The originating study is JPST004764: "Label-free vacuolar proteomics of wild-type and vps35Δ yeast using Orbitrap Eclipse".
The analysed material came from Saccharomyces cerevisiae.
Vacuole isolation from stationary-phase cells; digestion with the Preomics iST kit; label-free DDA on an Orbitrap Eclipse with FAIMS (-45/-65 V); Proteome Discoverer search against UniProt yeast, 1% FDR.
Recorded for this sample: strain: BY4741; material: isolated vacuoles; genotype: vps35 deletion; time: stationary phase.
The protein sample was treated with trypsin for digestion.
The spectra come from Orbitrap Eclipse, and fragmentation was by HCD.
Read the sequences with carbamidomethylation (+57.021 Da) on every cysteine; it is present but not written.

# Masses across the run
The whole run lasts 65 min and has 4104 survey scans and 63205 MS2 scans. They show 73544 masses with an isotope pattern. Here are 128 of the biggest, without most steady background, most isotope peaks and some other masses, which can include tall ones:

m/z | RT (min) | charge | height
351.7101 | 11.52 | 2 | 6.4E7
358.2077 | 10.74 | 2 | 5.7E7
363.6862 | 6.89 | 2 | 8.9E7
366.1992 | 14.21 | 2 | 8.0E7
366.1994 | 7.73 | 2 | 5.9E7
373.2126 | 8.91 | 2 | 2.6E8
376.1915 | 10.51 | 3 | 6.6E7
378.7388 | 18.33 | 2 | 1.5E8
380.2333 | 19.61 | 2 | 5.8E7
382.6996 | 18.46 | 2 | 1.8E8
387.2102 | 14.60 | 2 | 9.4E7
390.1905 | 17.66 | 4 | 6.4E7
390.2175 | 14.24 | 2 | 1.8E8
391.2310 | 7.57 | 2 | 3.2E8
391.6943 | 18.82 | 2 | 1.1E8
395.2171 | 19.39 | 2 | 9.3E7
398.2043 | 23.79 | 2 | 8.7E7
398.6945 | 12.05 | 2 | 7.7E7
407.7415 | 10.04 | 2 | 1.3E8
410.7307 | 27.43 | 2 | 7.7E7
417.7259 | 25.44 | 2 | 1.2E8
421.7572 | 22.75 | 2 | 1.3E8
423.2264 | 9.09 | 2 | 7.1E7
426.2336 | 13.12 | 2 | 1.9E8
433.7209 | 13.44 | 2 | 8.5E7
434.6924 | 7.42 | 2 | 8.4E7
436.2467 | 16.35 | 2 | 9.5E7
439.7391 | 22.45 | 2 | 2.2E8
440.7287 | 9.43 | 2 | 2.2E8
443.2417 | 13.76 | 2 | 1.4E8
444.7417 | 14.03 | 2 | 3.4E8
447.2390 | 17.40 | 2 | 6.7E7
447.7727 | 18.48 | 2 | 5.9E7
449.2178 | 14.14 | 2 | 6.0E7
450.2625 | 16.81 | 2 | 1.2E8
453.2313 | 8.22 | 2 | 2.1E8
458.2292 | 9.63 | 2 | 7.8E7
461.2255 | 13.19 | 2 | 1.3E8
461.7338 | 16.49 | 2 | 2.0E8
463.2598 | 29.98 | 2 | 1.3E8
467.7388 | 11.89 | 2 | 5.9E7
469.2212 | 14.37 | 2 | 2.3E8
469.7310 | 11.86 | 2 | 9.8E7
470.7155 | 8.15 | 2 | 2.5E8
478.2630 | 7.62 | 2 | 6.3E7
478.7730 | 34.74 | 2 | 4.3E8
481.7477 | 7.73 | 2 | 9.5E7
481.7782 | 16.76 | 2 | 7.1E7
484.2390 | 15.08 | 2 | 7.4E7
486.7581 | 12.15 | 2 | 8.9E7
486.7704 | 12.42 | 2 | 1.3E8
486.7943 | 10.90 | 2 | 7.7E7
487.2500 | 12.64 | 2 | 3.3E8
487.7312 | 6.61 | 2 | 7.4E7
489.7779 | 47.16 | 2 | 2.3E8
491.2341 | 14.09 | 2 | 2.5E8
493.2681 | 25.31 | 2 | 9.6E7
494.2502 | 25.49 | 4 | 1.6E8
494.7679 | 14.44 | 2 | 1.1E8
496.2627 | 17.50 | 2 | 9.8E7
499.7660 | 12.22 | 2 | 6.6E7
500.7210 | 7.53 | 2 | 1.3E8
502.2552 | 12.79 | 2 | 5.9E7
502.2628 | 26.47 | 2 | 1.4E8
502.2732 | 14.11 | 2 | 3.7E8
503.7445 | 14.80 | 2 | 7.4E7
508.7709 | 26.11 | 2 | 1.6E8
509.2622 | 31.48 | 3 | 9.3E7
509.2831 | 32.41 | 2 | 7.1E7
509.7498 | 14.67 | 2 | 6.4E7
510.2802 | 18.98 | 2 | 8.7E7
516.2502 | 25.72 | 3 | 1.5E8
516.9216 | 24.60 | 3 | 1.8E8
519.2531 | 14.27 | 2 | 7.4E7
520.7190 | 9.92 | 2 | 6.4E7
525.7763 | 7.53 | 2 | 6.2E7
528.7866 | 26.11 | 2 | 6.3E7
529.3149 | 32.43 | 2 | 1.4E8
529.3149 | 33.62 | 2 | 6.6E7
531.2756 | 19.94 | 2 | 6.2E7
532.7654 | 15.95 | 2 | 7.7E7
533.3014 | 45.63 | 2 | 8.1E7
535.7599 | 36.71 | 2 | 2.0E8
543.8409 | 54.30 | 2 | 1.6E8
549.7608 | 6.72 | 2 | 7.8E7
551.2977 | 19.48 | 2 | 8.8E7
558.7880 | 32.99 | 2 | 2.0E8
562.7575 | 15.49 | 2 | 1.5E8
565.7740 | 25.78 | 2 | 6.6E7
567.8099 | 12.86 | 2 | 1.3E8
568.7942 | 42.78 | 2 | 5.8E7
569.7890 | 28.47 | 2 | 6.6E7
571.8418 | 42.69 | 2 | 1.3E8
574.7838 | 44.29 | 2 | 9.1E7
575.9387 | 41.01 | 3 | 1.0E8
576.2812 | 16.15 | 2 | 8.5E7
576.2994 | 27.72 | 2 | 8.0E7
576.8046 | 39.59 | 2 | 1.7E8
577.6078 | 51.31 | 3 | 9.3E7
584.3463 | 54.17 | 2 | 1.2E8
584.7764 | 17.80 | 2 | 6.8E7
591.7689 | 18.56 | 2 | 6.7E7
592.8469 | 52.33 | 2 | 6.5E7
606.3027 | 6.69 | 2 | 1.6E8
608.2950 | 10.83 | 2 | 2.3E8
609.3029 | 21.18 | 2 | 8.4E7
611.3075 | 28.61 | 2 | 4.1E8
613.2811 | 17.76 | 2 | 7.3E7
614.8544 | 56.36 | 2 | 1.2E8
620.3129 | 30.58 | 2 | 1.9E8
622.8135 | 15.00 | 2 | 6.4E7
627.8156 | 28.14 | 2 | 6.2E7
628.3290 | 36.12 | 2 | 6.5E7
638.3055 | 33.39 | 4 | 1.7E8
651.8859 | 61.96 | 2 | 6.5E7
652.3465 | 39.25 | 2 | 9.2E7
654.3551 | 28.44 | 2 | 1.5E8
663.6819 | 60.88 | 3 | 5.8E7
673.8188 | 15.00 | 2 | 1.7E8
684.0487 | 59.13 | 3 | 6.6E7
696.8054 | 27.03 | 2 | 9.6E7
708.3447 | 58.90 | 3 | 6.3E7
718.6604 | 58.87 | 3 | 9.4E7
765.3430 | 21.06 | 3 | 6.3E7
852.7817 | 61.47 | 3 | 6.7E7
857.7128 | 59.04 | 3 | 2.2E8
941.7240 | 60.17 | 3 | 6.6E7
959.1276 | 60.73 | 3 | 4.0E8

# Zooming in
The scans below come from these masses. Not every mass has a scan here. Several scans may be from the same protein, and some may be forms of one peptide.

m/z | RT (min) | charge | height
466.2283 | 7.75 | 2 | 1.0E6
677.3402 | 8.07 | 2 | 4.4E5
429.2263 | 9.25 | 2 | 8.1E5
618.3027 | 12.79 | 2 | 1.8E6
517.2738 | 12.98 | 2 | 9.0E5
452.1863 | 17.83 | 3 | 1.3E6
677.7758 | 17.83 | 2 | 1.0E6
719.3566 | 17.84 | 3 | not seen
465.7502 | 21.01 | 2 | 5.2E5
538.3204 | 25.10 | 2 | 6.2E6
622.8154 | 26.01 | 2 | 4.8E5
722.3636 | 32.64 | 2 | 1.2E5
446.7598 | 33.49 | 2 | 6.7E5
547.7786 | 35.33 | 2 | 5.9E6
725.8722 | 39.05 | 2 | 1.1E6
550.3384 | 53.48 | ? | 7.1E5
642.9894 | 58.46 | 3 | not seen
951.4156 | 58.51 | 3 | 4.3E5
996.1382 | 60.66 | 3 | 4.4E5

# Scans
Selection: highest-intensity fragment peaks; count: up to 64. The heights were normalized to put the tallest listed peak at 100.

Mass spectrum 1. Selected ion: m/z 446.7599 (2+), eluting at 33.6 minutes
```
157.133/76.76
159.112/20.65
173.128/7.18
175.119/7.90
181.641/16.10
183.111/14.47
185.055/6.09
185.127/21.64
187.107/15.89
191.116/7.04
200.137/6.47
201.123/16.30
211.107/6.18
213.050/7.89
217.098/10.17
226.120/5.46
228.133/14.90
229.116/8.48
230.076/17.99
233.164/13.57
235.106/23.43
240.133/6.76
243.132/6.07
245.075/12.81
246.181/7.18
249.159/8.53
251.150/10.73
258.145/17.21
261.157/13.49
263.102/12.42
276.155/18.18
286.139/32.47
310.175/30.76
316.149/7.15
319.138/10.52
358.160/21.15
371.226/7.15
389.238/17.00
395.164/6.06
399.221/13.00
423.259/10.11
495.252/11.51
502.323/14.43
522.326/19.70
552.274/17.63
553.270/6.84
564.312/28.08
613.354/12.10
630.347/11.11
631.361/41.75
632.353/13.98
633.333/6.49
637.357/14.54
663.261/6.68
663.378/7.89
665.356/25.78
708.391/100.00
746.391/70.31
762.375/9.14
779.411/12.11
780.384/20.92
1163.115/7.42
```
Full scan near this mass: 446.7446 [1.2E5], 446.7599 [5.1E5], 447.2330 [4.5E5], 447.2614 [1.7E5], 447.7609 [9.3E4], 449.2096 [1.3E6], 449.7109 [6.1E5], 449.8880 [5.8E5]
Top hit: not identified

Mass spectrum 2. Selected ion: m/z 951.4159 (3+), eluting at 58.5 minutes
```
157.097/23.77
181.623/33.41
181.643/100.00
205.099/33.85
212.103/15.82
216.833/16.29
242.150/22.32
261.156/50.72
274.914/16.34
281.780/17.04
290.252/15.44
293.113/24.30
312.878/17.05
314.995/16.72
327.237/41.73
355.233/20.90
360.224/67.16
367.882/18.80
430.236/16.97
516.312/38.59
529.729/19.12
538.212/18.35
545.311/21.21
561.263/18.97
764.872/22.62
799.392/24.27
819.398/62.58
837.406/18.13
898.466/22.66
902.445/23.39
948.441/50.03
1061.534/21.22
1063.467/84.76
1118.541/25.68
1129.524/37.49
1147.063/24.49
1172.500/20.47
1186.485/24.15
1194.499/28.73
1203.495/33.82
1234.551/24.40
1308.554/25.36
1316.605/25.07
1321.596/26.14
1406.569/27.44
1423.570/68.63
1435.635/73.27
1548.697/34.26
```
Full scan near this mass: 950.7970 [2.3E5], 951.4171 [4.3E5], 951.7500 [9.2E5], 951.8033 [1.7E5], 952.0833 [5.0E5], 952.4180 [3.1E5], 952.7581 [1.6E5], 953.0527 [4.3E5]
Top hit: TMGDELENQGQLLDNMDEGMDGVVNK
Confidence in the match: fairly high, 90%
Protein: t-SNARE affecting a late Golgi compartment protein 1 (TLG1, Q03322)
Peak identities: [(261.156, "y(2) +NK"), (360.224, "y(3) +V"), (516.312, "y(5) +GV"), (819.398, "y(8) +GMD"), (948.441, "y(9) +E"), (1063.467, "y(10) +D"), (1194.499, "y(11) +M"), (1308.554, "y(12) +N"), (1423.570, "y(13) +D"), (1203.495, "b(11)"), (1406.569, "y(13)-NH3"), (1186.485, "b(11)-NH3"), (205.099, "a(2)"), (157.097, "internal GV"), (242.150, "internal QL"), (355.233, "internal QLL")]

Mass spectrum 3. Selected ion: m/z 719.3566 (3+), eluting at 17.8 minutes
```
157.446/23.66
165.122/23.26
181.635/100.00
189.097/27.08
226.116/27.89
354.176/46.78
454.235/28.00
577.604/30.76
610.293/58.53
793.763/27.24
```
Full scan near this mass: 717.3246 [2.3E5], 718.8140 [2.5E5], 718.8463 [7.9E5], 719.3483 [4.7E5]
Top hit: QQPQQQQPQQQQQVLNAH
Confidence in the match: low, 45%
Protein: Pheromone receptor transcription factor (MCM1, P11746), if the peptide is right
Peak identities: [(454.235, "y(4)"), (354.176, "b(3) +QQP"), (610.293, "b(5) +QQ")]

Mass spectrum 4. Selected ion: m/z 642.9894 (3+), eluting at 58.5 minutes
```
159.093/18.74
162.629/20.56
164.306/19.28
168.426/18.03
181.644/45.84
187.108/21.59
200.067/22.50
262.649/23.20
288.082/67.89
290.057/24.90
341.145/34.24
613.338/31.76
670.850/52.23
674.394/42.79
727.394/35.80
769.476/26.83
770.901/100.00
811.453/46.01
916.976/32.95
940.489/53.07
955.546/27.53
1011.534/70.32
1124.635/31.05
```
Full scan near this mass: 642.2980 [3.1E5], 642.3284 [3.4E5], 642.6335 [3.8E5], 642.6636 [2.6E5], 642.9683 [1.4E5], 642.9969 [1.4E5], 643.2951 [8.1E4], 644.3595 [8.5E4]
Top hit: GDDVSLDTLAEHSIWLR
Confidence in the match: high, 99%
Protein: UBX domain-containing protein 7 (UBX7, P38349)
Peak identities: [(674.394, "y(5)"), (811.453, "y(6) +H"), (940.489, "y(7) +E"), (1011.534, "y(8) +A"), (1124.635, "y(9) +L"), (613.338, "y(10)++ +T"), (670.850, "y(11)++ +D"), (727.394, "y(12)++ +L"), (770.901, "y(13)++ +S"), (288.082, "b(3) +GDD"), (187.108, "internal VS"), (159.093, "imm W")]

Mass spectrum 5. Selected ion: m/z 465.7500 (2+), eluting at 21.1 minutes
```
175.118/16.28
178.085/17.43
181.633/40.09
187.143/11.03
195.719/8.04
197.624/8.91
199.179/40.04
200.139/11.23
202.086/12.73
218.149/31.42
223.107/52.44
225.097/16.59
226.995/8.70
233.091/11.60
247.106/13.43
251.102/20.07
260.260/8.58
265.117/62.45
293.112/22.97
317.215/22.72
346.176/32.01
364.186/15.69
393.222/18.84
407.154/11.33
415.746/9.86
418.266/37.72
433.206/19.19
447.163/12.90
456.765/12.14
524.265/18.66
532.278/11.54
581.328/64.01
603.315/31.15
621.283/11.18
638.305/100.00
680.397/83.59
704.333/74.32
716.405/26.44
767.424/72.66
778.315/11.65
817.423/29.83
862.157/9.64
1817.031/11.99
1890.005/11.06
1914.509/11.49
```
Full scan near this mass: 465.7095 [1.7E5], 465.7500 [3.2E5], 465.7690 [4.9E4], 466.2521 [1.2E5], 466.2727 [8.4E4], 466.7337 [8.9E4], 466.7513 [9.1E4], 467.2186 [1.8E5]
Top hit: YSVYTVAK
Confidence in the match: high, 99%
Protein: Transmembrane 9 superfamily member 3 (TMN3, P40071)
Peak identities: [(218.149, "y(2) +AK"), (317.215, "y(3) +V"), (418.266, "y(4) +T"), (581.328, "y(5) +Y"), (680.397, "y(6) +V"), (767.424, "y(7) +S"), (251.102, "b(2) +YS"), (200.139, "y(2)-H2O"), (233.091, "b(2)-H2O"), (223.107, "a(2)"), (346.176, "internal VYT-H2O"), (364.186, "internal VYT")]

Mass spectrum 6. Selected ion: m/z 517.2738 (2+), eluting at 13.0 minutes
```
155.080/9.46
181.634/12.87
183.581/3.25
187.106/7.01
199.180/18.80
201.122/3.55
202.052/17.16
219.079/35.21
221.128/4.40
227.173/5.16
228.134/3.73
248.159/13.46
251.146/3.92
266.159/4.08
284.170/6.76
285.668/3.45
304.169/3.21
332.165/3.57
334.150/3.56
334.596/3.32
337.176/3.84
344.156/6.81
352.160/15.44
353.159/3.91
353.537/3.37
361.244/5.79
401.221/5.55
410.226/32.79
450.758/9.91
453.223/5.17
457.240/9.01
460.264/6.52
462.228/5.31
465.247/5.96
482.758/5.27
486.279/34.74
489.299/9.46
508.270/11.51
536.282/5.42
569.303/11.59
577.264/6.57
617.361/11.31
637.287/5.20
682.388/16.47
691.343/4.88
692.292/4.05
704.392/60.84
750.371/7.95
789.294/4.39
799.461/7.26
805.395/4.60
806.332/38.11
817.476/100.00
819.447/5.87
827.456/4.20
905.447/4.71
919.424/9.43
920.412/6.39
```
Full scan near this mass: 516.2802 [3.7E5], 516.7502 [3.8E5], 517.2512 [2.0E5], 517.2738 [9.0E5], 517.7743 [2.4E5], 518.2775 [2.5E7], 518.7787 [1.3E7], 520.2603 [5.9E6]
Top hit: DVHLDGIHK
Confidence in the match: high, 98%
Protein: t-SNARE affecting a late Golgi compartment protein 1 (TLG1, Q03322)
Peak identities: [(284.170, "y(2) +HK"), (569.303, "y(5) +DGI"), (682.388, "y(6) +L"), (819.447, "y(7) +H"), (410.226, "y(7)++"), (352.160, "b(3) +DVH"), (465.247, "b(4) +L"), (637.287, "b(6) +DG"), (750.371, "b(7) +I"), (266.159, "y(2)-H2O"), (401.221, "y(7)-H2O++"), (450.758, "y(8)-H2O++"), (334.150, "b(3)-H2O"), (187.106, "a(2)"), (508.270, "precursor-H2O++")]

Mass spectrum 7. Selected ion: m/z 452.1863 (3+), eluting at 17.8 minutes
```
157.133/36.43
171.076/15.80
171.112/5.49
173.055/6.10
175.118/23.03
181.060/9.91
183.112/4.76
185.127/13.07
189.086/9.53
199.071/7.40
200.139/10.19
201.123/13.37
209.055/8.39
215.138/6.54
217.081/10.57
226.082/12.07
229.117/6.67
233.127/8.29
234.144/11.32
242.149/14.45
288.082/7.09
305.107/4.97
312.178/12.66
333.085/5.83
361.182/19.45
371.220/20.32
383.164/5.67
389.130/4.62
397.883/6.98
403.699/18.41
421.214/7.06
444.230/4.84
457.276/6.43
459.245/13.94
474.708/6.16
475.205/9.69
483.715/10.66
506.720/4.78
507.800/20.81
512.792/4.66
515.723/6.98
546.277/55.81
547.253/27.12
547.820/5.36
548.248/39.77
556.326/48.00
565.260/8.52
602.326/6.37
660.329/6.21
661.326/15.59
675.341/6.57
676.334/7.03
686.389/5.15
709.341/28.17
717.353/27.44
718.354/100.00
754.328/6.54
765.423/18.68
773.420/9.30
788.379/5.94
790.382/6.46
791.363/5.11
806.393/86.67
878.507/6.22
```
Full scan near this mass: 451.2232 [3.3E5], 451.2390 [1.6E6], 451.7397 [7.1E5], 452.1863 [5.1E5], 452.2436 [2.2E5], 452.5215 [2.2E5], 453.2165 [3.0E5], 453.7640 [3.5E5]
Top hit: TDGDCPYSFHR
Confidence in the match: high, 99%
Protein: UBX domain-containing protein 7 (UBX7, P38349)
Peak identities: [(175.118, "y(1) +R"), (312.178, "y(2) +H"), (459.245, "y(3) +F"), (546.277, "y(4) +S"), (709.341, "y(5) +Y"), (806.393, "y(6) +P"), (403.699, "y(6)++"), (483.715, "y(7)++ +C"), (217.081, "b(2) +TD"), (389.130, "b(4) +GD"), (788.379, "y(6)-H2O"), (474.708, "y(7)-H2O++"), (475.205, "y(7)-NH3++"), (199.071, "b(2)-H2O"), (189.086, "a(2)"), (288.082, "internal DGD"), (333.085, "internal GDC")]
Probable co-eluting peptide: ALGIADGER (2+, m/z 451.24): b(2) 185.127, b(3) 242.149, y(3) 361.182, y(6) 660.329, y(7) 717.353

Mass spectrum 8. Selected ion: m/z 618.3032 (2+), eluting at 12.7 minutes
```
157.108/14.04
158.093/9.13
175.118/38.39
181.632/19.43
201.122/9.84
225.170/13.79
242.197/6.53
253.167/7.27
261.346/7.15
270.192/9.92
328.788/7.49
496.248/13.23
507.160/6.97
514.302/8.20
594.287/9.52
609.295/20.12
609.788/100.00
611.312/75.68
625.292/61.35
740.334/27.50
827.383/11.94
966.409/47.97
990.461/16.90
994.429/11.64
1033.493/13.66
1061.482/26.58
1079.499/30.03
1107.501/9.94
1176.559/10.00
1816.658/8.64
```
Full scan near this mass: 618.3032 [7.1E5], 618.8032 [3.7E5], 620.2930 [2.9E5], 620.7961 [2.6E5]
Top hit: RLPEDESYAR
Confidence in the match: high, 99%
Protein: Cytochrome b-c1 complex subunit 7, mitochondrial (QCR7, P00128)
Peak identities: [(175.118, "y(1) +R"), (496.248, "y(4) +SYA"), (625.292, "y(5) +E"), (966.409, "y(8) +PED"), (1079.499, "y(9) +L"), (270.192, "b(2) +RL"), (611.312, "b(5) +PED"), (827.383, "b(7) +ES"), (990.461, "b(8) +Y"), (1061.482, "b(9) +A"), (157.108, "y(1)-H2O"), (158.093, "y(1)-NH3"), (253.167, "b(2)-NH3"), (594.287, "b(5)-NH3"), (242.197, "a(2)"), (1033.493, "a(9)"), (609.295, "precursor-H2O++"), (609.788, "precursor-NH3++")]

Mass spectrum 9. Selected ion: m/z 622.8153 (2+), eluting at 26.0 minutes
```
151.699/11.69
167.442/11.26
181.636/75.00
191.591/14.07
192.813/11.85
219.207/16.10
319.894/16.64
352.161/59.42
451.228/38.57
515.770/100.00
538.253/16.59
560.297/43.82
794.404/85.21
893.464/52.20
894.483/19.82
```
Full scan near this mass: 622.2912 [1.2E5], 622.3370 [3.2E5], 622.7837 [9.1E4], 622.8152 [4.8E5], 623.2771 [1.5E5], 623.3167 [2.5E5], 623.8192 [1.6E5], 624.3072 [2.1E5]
Top hit: DVHVSFPSTAGK
Confidence in the match: fairly high, 90%
Protein: Dolichyl-diphosphooligosaccharide--protein glycosyltransferase subunit SWP1 (SWP1, Q02795)
Peak identities: [(560.297, "y(6)"), (794.404, "y(8) +SF"), (893.464, "y(9) +V"), (515.770, "y(10)++ +H"), (352.161, "b(3) +DVH"), (451.228, "b(4) +V"), (538.253, "b(5) +S")]

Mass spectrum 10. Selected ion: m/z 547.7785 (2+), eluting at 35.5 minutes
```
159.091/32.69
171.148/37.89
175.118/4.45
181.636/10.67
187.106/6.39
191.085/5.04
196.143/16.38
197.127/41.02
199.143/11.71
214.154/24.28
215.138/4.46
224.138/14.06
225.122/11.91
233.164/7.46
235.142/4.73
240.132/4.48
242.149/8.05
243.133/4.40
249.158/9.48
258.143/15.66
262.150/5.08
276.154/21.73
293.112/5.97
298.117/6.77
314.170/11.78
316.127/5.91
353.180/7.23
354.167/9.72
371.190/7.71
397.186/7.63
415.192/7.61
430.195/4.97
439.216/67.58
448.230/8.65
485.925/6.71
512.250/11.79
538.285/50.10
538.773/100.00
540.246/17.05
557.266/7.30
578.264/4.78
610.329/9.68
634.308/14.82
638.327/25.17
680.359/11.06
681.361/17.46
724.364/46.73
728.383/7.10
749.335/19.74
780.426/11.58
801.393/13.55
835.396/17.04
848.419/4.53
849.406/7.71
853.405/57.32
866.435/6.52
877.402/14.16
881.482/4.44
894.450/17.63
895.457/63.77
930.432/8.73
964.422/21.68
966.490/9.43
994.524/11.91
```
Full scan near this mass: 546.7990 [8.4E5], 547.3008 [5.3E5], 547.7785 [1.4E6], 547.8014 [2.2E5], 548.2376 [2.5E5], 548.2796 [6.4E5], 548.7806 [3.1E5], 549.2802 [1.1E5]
Top hit: QLEWVYEK
Confidence in the match: high, 99%
Protein: t-SNARE affecting a late Golgi compartment protein 1 (TLG1, Q03322)
Peak identities: [(276.154, "y(2) +EK"), (439.216, "y(3) +Y"), (538.285, "y(4) +V"), (724.364, "y(5) +W"), (853.405, "y(6) +E"), (966.490, "y(7) +L"), (242.149, "b(2) +QL"), (371.190, "b(3) +E"), (557.266, "b(4) +W"), (258.143, "y(2)-H2O"), (835.396, "y(6)-H2O"), (224.138, "b(2)-H2O"), (225.122, "b(2)-NH3"), (353.180, "b(3)-H2O"), (354.167, "b(3)-NH3"), (540.246, "b(4)-NH3"), (638.327, "b(5)-H2O"), (801.393, "b(6)-H2O"), (930.432, "b(7)-H2O"), (214.154, "a(2)"), (538.773, "precursor-H2O++"), (215.138, "internal LE-CO"), (243.133, "internal LE"), (293.112, "internal YE"), (298.117, "internal EW-H2O"), (316.127, "internal EW"), (397.186, "internal EWV-H2O"), (415.192, "internal EWV"), (159.091, "imm W")]
Probable co-eluting peptide: MSQDWWSR (2+, m/z 548.24): y(1) 175.118, y(2) 262.150, y(3) 448.230, y(4) 634.308, y(5) 749.335, y(7) 964.422

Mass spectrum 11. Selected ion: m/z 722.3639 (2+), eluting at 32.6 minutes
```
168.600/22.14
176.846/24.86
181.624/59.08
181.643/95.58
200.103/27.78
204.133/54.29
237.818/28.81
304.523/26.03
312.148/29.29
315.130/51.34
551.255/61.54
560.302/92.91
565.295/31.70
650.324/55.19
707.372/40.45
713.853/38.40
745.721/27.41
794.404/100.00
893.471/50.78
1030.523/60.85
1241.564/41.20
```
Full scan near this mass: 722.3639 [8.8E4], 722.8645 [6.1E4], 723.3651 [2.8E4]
Compared with scan 9, this peptide measures about 199.10 Da heavier. The peaks in common include scan 9's y(6), y(8) and y(9). Shifted by that mass: that scan's b(3) to 551.255 (b(5) here), b(4) to 650.324 (b(6) here).
Top hit: AQDVHVSFPSTAGK
Confidence in the match: high, 99%
Protein: Dolichyl-diphosphooligosaccharide--protein glycosyltransferase subunit SWP1 (SWP1, Q02795)
Peak identities: [(204.133, "y(2) +GK"), (560.302, "y(6)"), (707.372, "y(7) +F"), (794.404, "y(8) +S"), (893.471, "y(9) +V"), (1030.523, "y(10) +H"), (565.295, "y(11)++ +V"), (200.103, "b(2) +AQ"), (315.130, "b(3) +D"), (551.255, "b(5) +VH"), (650.324, "b(6) +V"), (713.853, "precursor-NH3++")]

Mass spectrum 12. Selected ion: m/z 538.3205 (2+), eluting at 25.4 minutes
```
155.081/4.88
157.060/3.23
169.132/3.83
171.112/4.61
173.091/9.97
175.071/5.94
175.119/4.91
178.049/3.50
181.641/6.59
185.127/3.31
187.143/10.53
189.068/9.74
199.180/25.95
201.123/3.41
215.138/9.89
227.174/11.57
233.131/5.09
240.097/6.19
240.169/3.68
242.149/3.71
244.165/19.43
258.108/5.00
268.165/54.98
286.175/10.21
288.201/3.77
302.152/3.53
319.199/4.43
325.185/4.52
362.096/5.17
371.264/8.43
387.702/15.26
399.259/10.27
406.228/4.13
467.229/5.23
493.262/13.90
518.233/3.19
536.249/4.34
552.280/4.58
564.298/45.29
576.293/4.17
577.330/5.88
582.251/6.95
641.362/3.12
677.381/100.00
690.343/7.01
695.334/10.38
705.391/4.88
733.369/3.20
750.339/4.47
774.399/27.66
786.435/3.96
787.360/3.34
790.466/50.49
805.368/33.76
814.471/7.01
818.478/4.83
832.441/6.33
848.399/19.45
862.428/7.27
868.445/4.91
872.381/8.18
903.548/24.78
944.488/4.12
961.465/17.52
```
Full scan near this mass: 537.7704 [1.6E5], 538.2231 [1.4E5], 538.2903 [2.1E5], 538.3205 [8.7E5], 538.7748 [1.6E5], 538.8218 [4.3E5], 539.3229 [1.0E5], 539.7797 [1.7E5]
Top hit: ATLILASSTAK
Confidence in the match: high, 99%
Protein: Dolichyl-diphosphooligosaccharide--protein glycosyltransferase subunit SWP1 (SWP1, Q02795)
Peak identities: [(319.199, "y(3) +TAK"), (406.228, "y(4) +S"), (493.262, "y(5) +S"), (564.298, "y(6) +A"), (677.381, "y(7) +L"), (790.466, "y(8) +I"), (903.548, "y(9) +L"), (173.091, "b(2) +AT"), (286.175, "b(3) +L"), (399.259, "b(4) +I"), (201.123, "y(2)-NH3"), (155.081, "b(2)-H2O"), (268.165, "b(3)-H2O"), (371.264, "a(4)"), (157.060, "internal SS-H2O"), (175.071, "internal SS"), (185.127, "internal LA"), (187.143, "internal TL-CO"), (199.180, "internal LI-CO"), (215.138, "internal TL"), (227.174, "internal LI")]

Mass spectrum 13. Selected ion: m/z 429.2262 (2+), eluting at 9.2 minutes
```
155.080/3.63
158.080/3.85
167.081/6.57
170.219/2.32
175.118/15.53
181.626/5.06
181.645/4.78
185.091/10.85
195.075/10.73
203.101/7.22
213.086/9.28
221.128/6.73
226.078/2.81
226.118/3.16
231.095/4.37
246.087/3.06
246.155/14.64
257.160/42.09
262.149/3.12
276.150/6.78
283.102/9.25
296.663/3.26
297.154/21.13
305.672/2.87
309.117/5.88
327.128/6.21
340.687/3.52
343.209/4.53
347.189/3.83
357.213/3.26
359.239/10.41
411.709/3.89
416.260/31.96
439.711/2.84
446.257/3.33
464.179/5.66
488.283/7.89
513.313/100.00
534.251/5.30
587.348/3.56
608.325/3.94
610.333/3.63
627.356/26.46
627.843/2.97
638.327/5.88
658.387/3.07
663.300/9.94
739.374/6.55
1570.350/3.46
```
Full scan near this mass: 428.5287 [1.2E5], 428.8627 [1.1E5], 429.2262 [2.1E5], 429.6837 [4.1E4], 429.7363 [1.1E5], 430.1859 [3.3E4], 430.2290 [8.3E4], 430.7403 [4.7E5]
Top hit: ETNPGLAR
Confidence in the match: high, 99%
Protein: UBX domain-containing protein 7 (UBX7, P38349)
Peak identities: [(175.118, "y(1) +R"), (246.155, "y(2) +A"), (359.239, "y(3) +L"), (416.260, "y(4) +G"), (513.313, "y(5) +P"), (257.160, "y(5)++"), (627.356, "y(6) +N"), (231.095, "b(2) +ET"), (610.333, "y(6)-NH3"), (213.086, "b(2)-H2O"), (327.128, "b(3)-H2O"), (203.101, "a(2)"), (155.080, "internal PG")]

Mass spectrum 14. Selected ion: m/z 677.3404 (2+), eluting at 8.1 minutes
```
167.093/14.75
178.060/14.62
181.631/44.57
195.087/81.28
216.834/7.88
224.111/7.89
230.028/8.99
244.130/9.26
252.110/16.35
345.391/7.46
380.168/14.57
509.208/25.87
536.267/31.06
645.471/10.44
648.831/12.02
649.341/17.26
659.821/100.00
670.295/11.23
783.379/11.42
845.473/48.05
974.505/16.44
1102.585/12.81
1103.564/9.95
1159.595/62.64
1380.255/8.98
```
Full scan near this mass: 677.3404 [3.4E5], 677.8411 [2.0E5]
Top hit: GHGQEPVISSSQK
Confidence in the match: high, 99%
Protein: Transmembrane 9 superfamily member 3 (TMN3, P40071)
Peak identities: [(536.267, "y(5)"), (649.341, "y(6) +I"), (845.473, "y(8) +PV"), (974.505, "y(9) +E"), (1102.585, "y(10) +Q"), (1159.595, "y(11) +G"), (648.831, "y(12)++ +H"), (195.087, "b(2) +GH"), (252.110, "b(3) +G"), (380.168, "b(4) +Q"), (509.208, "b(5) +E"), (167.093, "a(2)"), (224.111, "a(3)")]

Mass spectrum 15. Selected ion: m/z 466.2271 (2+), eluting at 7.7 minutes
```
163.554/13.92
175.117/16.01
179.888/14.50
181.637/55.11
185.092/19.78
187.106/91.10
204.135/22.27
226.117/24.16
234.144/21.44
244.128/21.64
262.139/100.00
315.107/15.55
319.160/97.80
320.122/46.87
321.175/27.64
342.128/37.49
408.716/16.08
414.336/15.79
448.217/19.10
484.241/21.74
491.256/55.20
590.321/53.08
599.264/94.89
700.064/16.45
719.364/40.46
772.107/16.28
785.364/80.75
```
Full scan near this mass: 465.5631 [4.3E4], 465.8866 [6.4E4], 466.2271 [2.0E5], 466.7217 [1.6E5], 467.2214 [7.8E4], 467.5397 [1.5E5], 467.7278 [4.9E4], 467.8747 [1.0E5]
Top hit: DPEVTSQR
Confidence in the match: fairly high, 95%
Protein: UBX domain-containing protein 7 (UBX7, P38349)
Peak identities: [(175.117, "y(1) +R"), (491.256, "y(4) +TSQ"), (590.321, "y(5) +V"), (719.364, "y(6) +E"), (408.716, "y(7)++ +P"), (342.128, "b(3) +DPE"), (185.092, "a(2)")]

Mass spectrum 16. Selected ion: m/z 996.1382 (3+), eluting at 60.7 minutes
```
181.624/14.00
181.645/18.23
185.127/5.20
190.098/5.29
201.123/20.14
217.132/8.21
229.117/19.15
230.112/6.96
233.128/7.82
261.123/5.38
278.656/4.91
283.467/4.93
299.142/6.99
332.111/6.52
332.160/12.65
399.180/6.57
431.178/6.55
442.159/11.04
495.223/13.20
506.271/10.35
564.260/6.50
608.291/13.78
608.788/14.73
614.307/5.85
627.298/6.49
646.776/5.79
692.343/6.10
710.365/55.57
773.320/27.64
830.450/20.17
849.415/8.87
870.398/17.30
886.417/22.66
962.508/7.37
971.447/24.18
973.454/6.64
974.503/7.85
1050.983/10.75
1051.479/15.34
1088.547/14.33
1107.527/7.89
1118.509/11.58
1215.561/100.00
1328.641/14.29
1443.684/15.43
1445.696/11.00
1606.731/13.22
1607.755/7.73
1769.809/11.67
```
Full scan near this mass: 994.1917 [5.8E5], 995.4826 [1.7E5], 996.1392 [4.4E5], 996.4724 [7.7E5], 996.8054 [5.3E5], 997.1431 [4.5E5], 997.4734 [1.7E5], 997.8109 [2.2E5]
Top hit: VESDLTQLPYAYYDLPFTCPPTMHK
Confidence in the match: high, 99%
Protein: Transmembrane 9 superfamily member 3 (TMN3, P40071)
Peak identities: [(710.365, "y(6)"), (870.398, "y(7) +C"), (971.447, "y(8) +T"), (1118.509, "y(9) +F"), (1215.561, "y(10) +P"), (608.291, "y(10)++"), (1328.641, "y(11) +L"), (1443.684, "y(12) +D"), (1606.731, "y(13) +Y"), (1769.809, "y(14) +Y"), (1050.983, "y(17)++ +PYA"), (1107.527, "y(18)++ +L"), (229.117, "b(2) +VE"), (431.178, "b(4) +SD"), (692.343, "y(6)-H2O"), (627.298, "b(6)-H2O"), (201.123, "a(2)"), (230.112, "internal TQ"), (233.128, "internal PY-CO"), (261.123, "internal PY"), (332.111, "internal ESD"), (332.160, "internal PYA"), (442.159, "internal YYD"), (495.223, "internal PYAY"), (564.260, "internal PPTMH"), (773.320, "internal PYAYYD"), (608.788, "y(10)++ isotope"), (1051.479, "y(17)++ isotope")]

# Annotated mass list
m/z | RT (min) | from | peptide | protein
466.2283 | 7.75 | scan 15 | DPEVTSQR | UBX7
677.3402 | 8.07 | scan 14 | GHGQEPVISSSQK | TMN3
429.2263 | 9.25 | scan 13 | ETNPGLAR | UBX7
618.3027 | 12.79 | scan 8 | RLPEDESYAR | QCR7
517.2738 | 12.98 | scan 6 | DVHLDGIHK | TLG1
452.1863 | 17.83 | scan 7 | TDGDCPYSFHR | UBX7
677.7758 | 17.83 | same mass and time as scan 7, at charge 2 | TDGDCPYSFHR | UBX7
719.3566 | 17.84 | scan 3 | QQPQQQQPQQQQQVLNAH (only a guess) | MCM1, if the peptide is right
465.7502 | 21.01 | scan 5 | YSVYTVAK | TMN3
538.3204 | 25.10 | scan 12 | ATLILASSTAK | SWP1
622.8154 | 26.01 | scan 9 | DVHVSFPSTAGK | SWP1
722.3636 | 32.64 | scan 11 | AQDVHVSFPSTAGK | SWP1
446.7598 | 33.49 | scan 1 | not assigned | -
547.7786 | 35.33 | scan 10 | QLEWVYEK | TLG1
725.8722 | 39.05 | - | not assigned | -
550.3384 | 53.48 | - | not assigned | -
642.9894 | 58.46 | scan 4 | GDDVSLDTLAEHSIWLR | UBX7
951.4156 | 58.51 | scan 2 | TMGDELENQGQLLDNMDEGMDGVVNK | TLG1
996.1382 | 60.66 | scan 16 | VESDLTQLPYAYYDLPFTCPPTMHK | TMN3

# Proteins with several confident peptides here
- Scans 2, 6 and 10: 3 peptides of t-SNARE affecting a late Golgi compartment protein 1 (TLG1, Q03322). These scans cover residues 139-147, 158-183 and 190-197 of its 224 residues.
- Scans 4, 7, 13 and 15: 4 peptides of UBX domain-containing protein 7 (UBX7, P38349). These scans cover residues 42-58, 122-129, 251-261 and 327-334 of its 436 residues.
- Scans 5, 14 and 16: 3 peptides of Transmembrane 9 superfamily member 3 (TMN3, P40071). These scans cover residues 33-45, 70-94 and 349-356 of its 706 residues.
- Scans 9, 11 and 12: 3 peptides of Dolichyl-diphosphooligosaccharide--protein glycosyltransferase subunit SWP1 (SWP1, Q02795). These scans cover residues 22-35 and 135-145 of its 286 residues.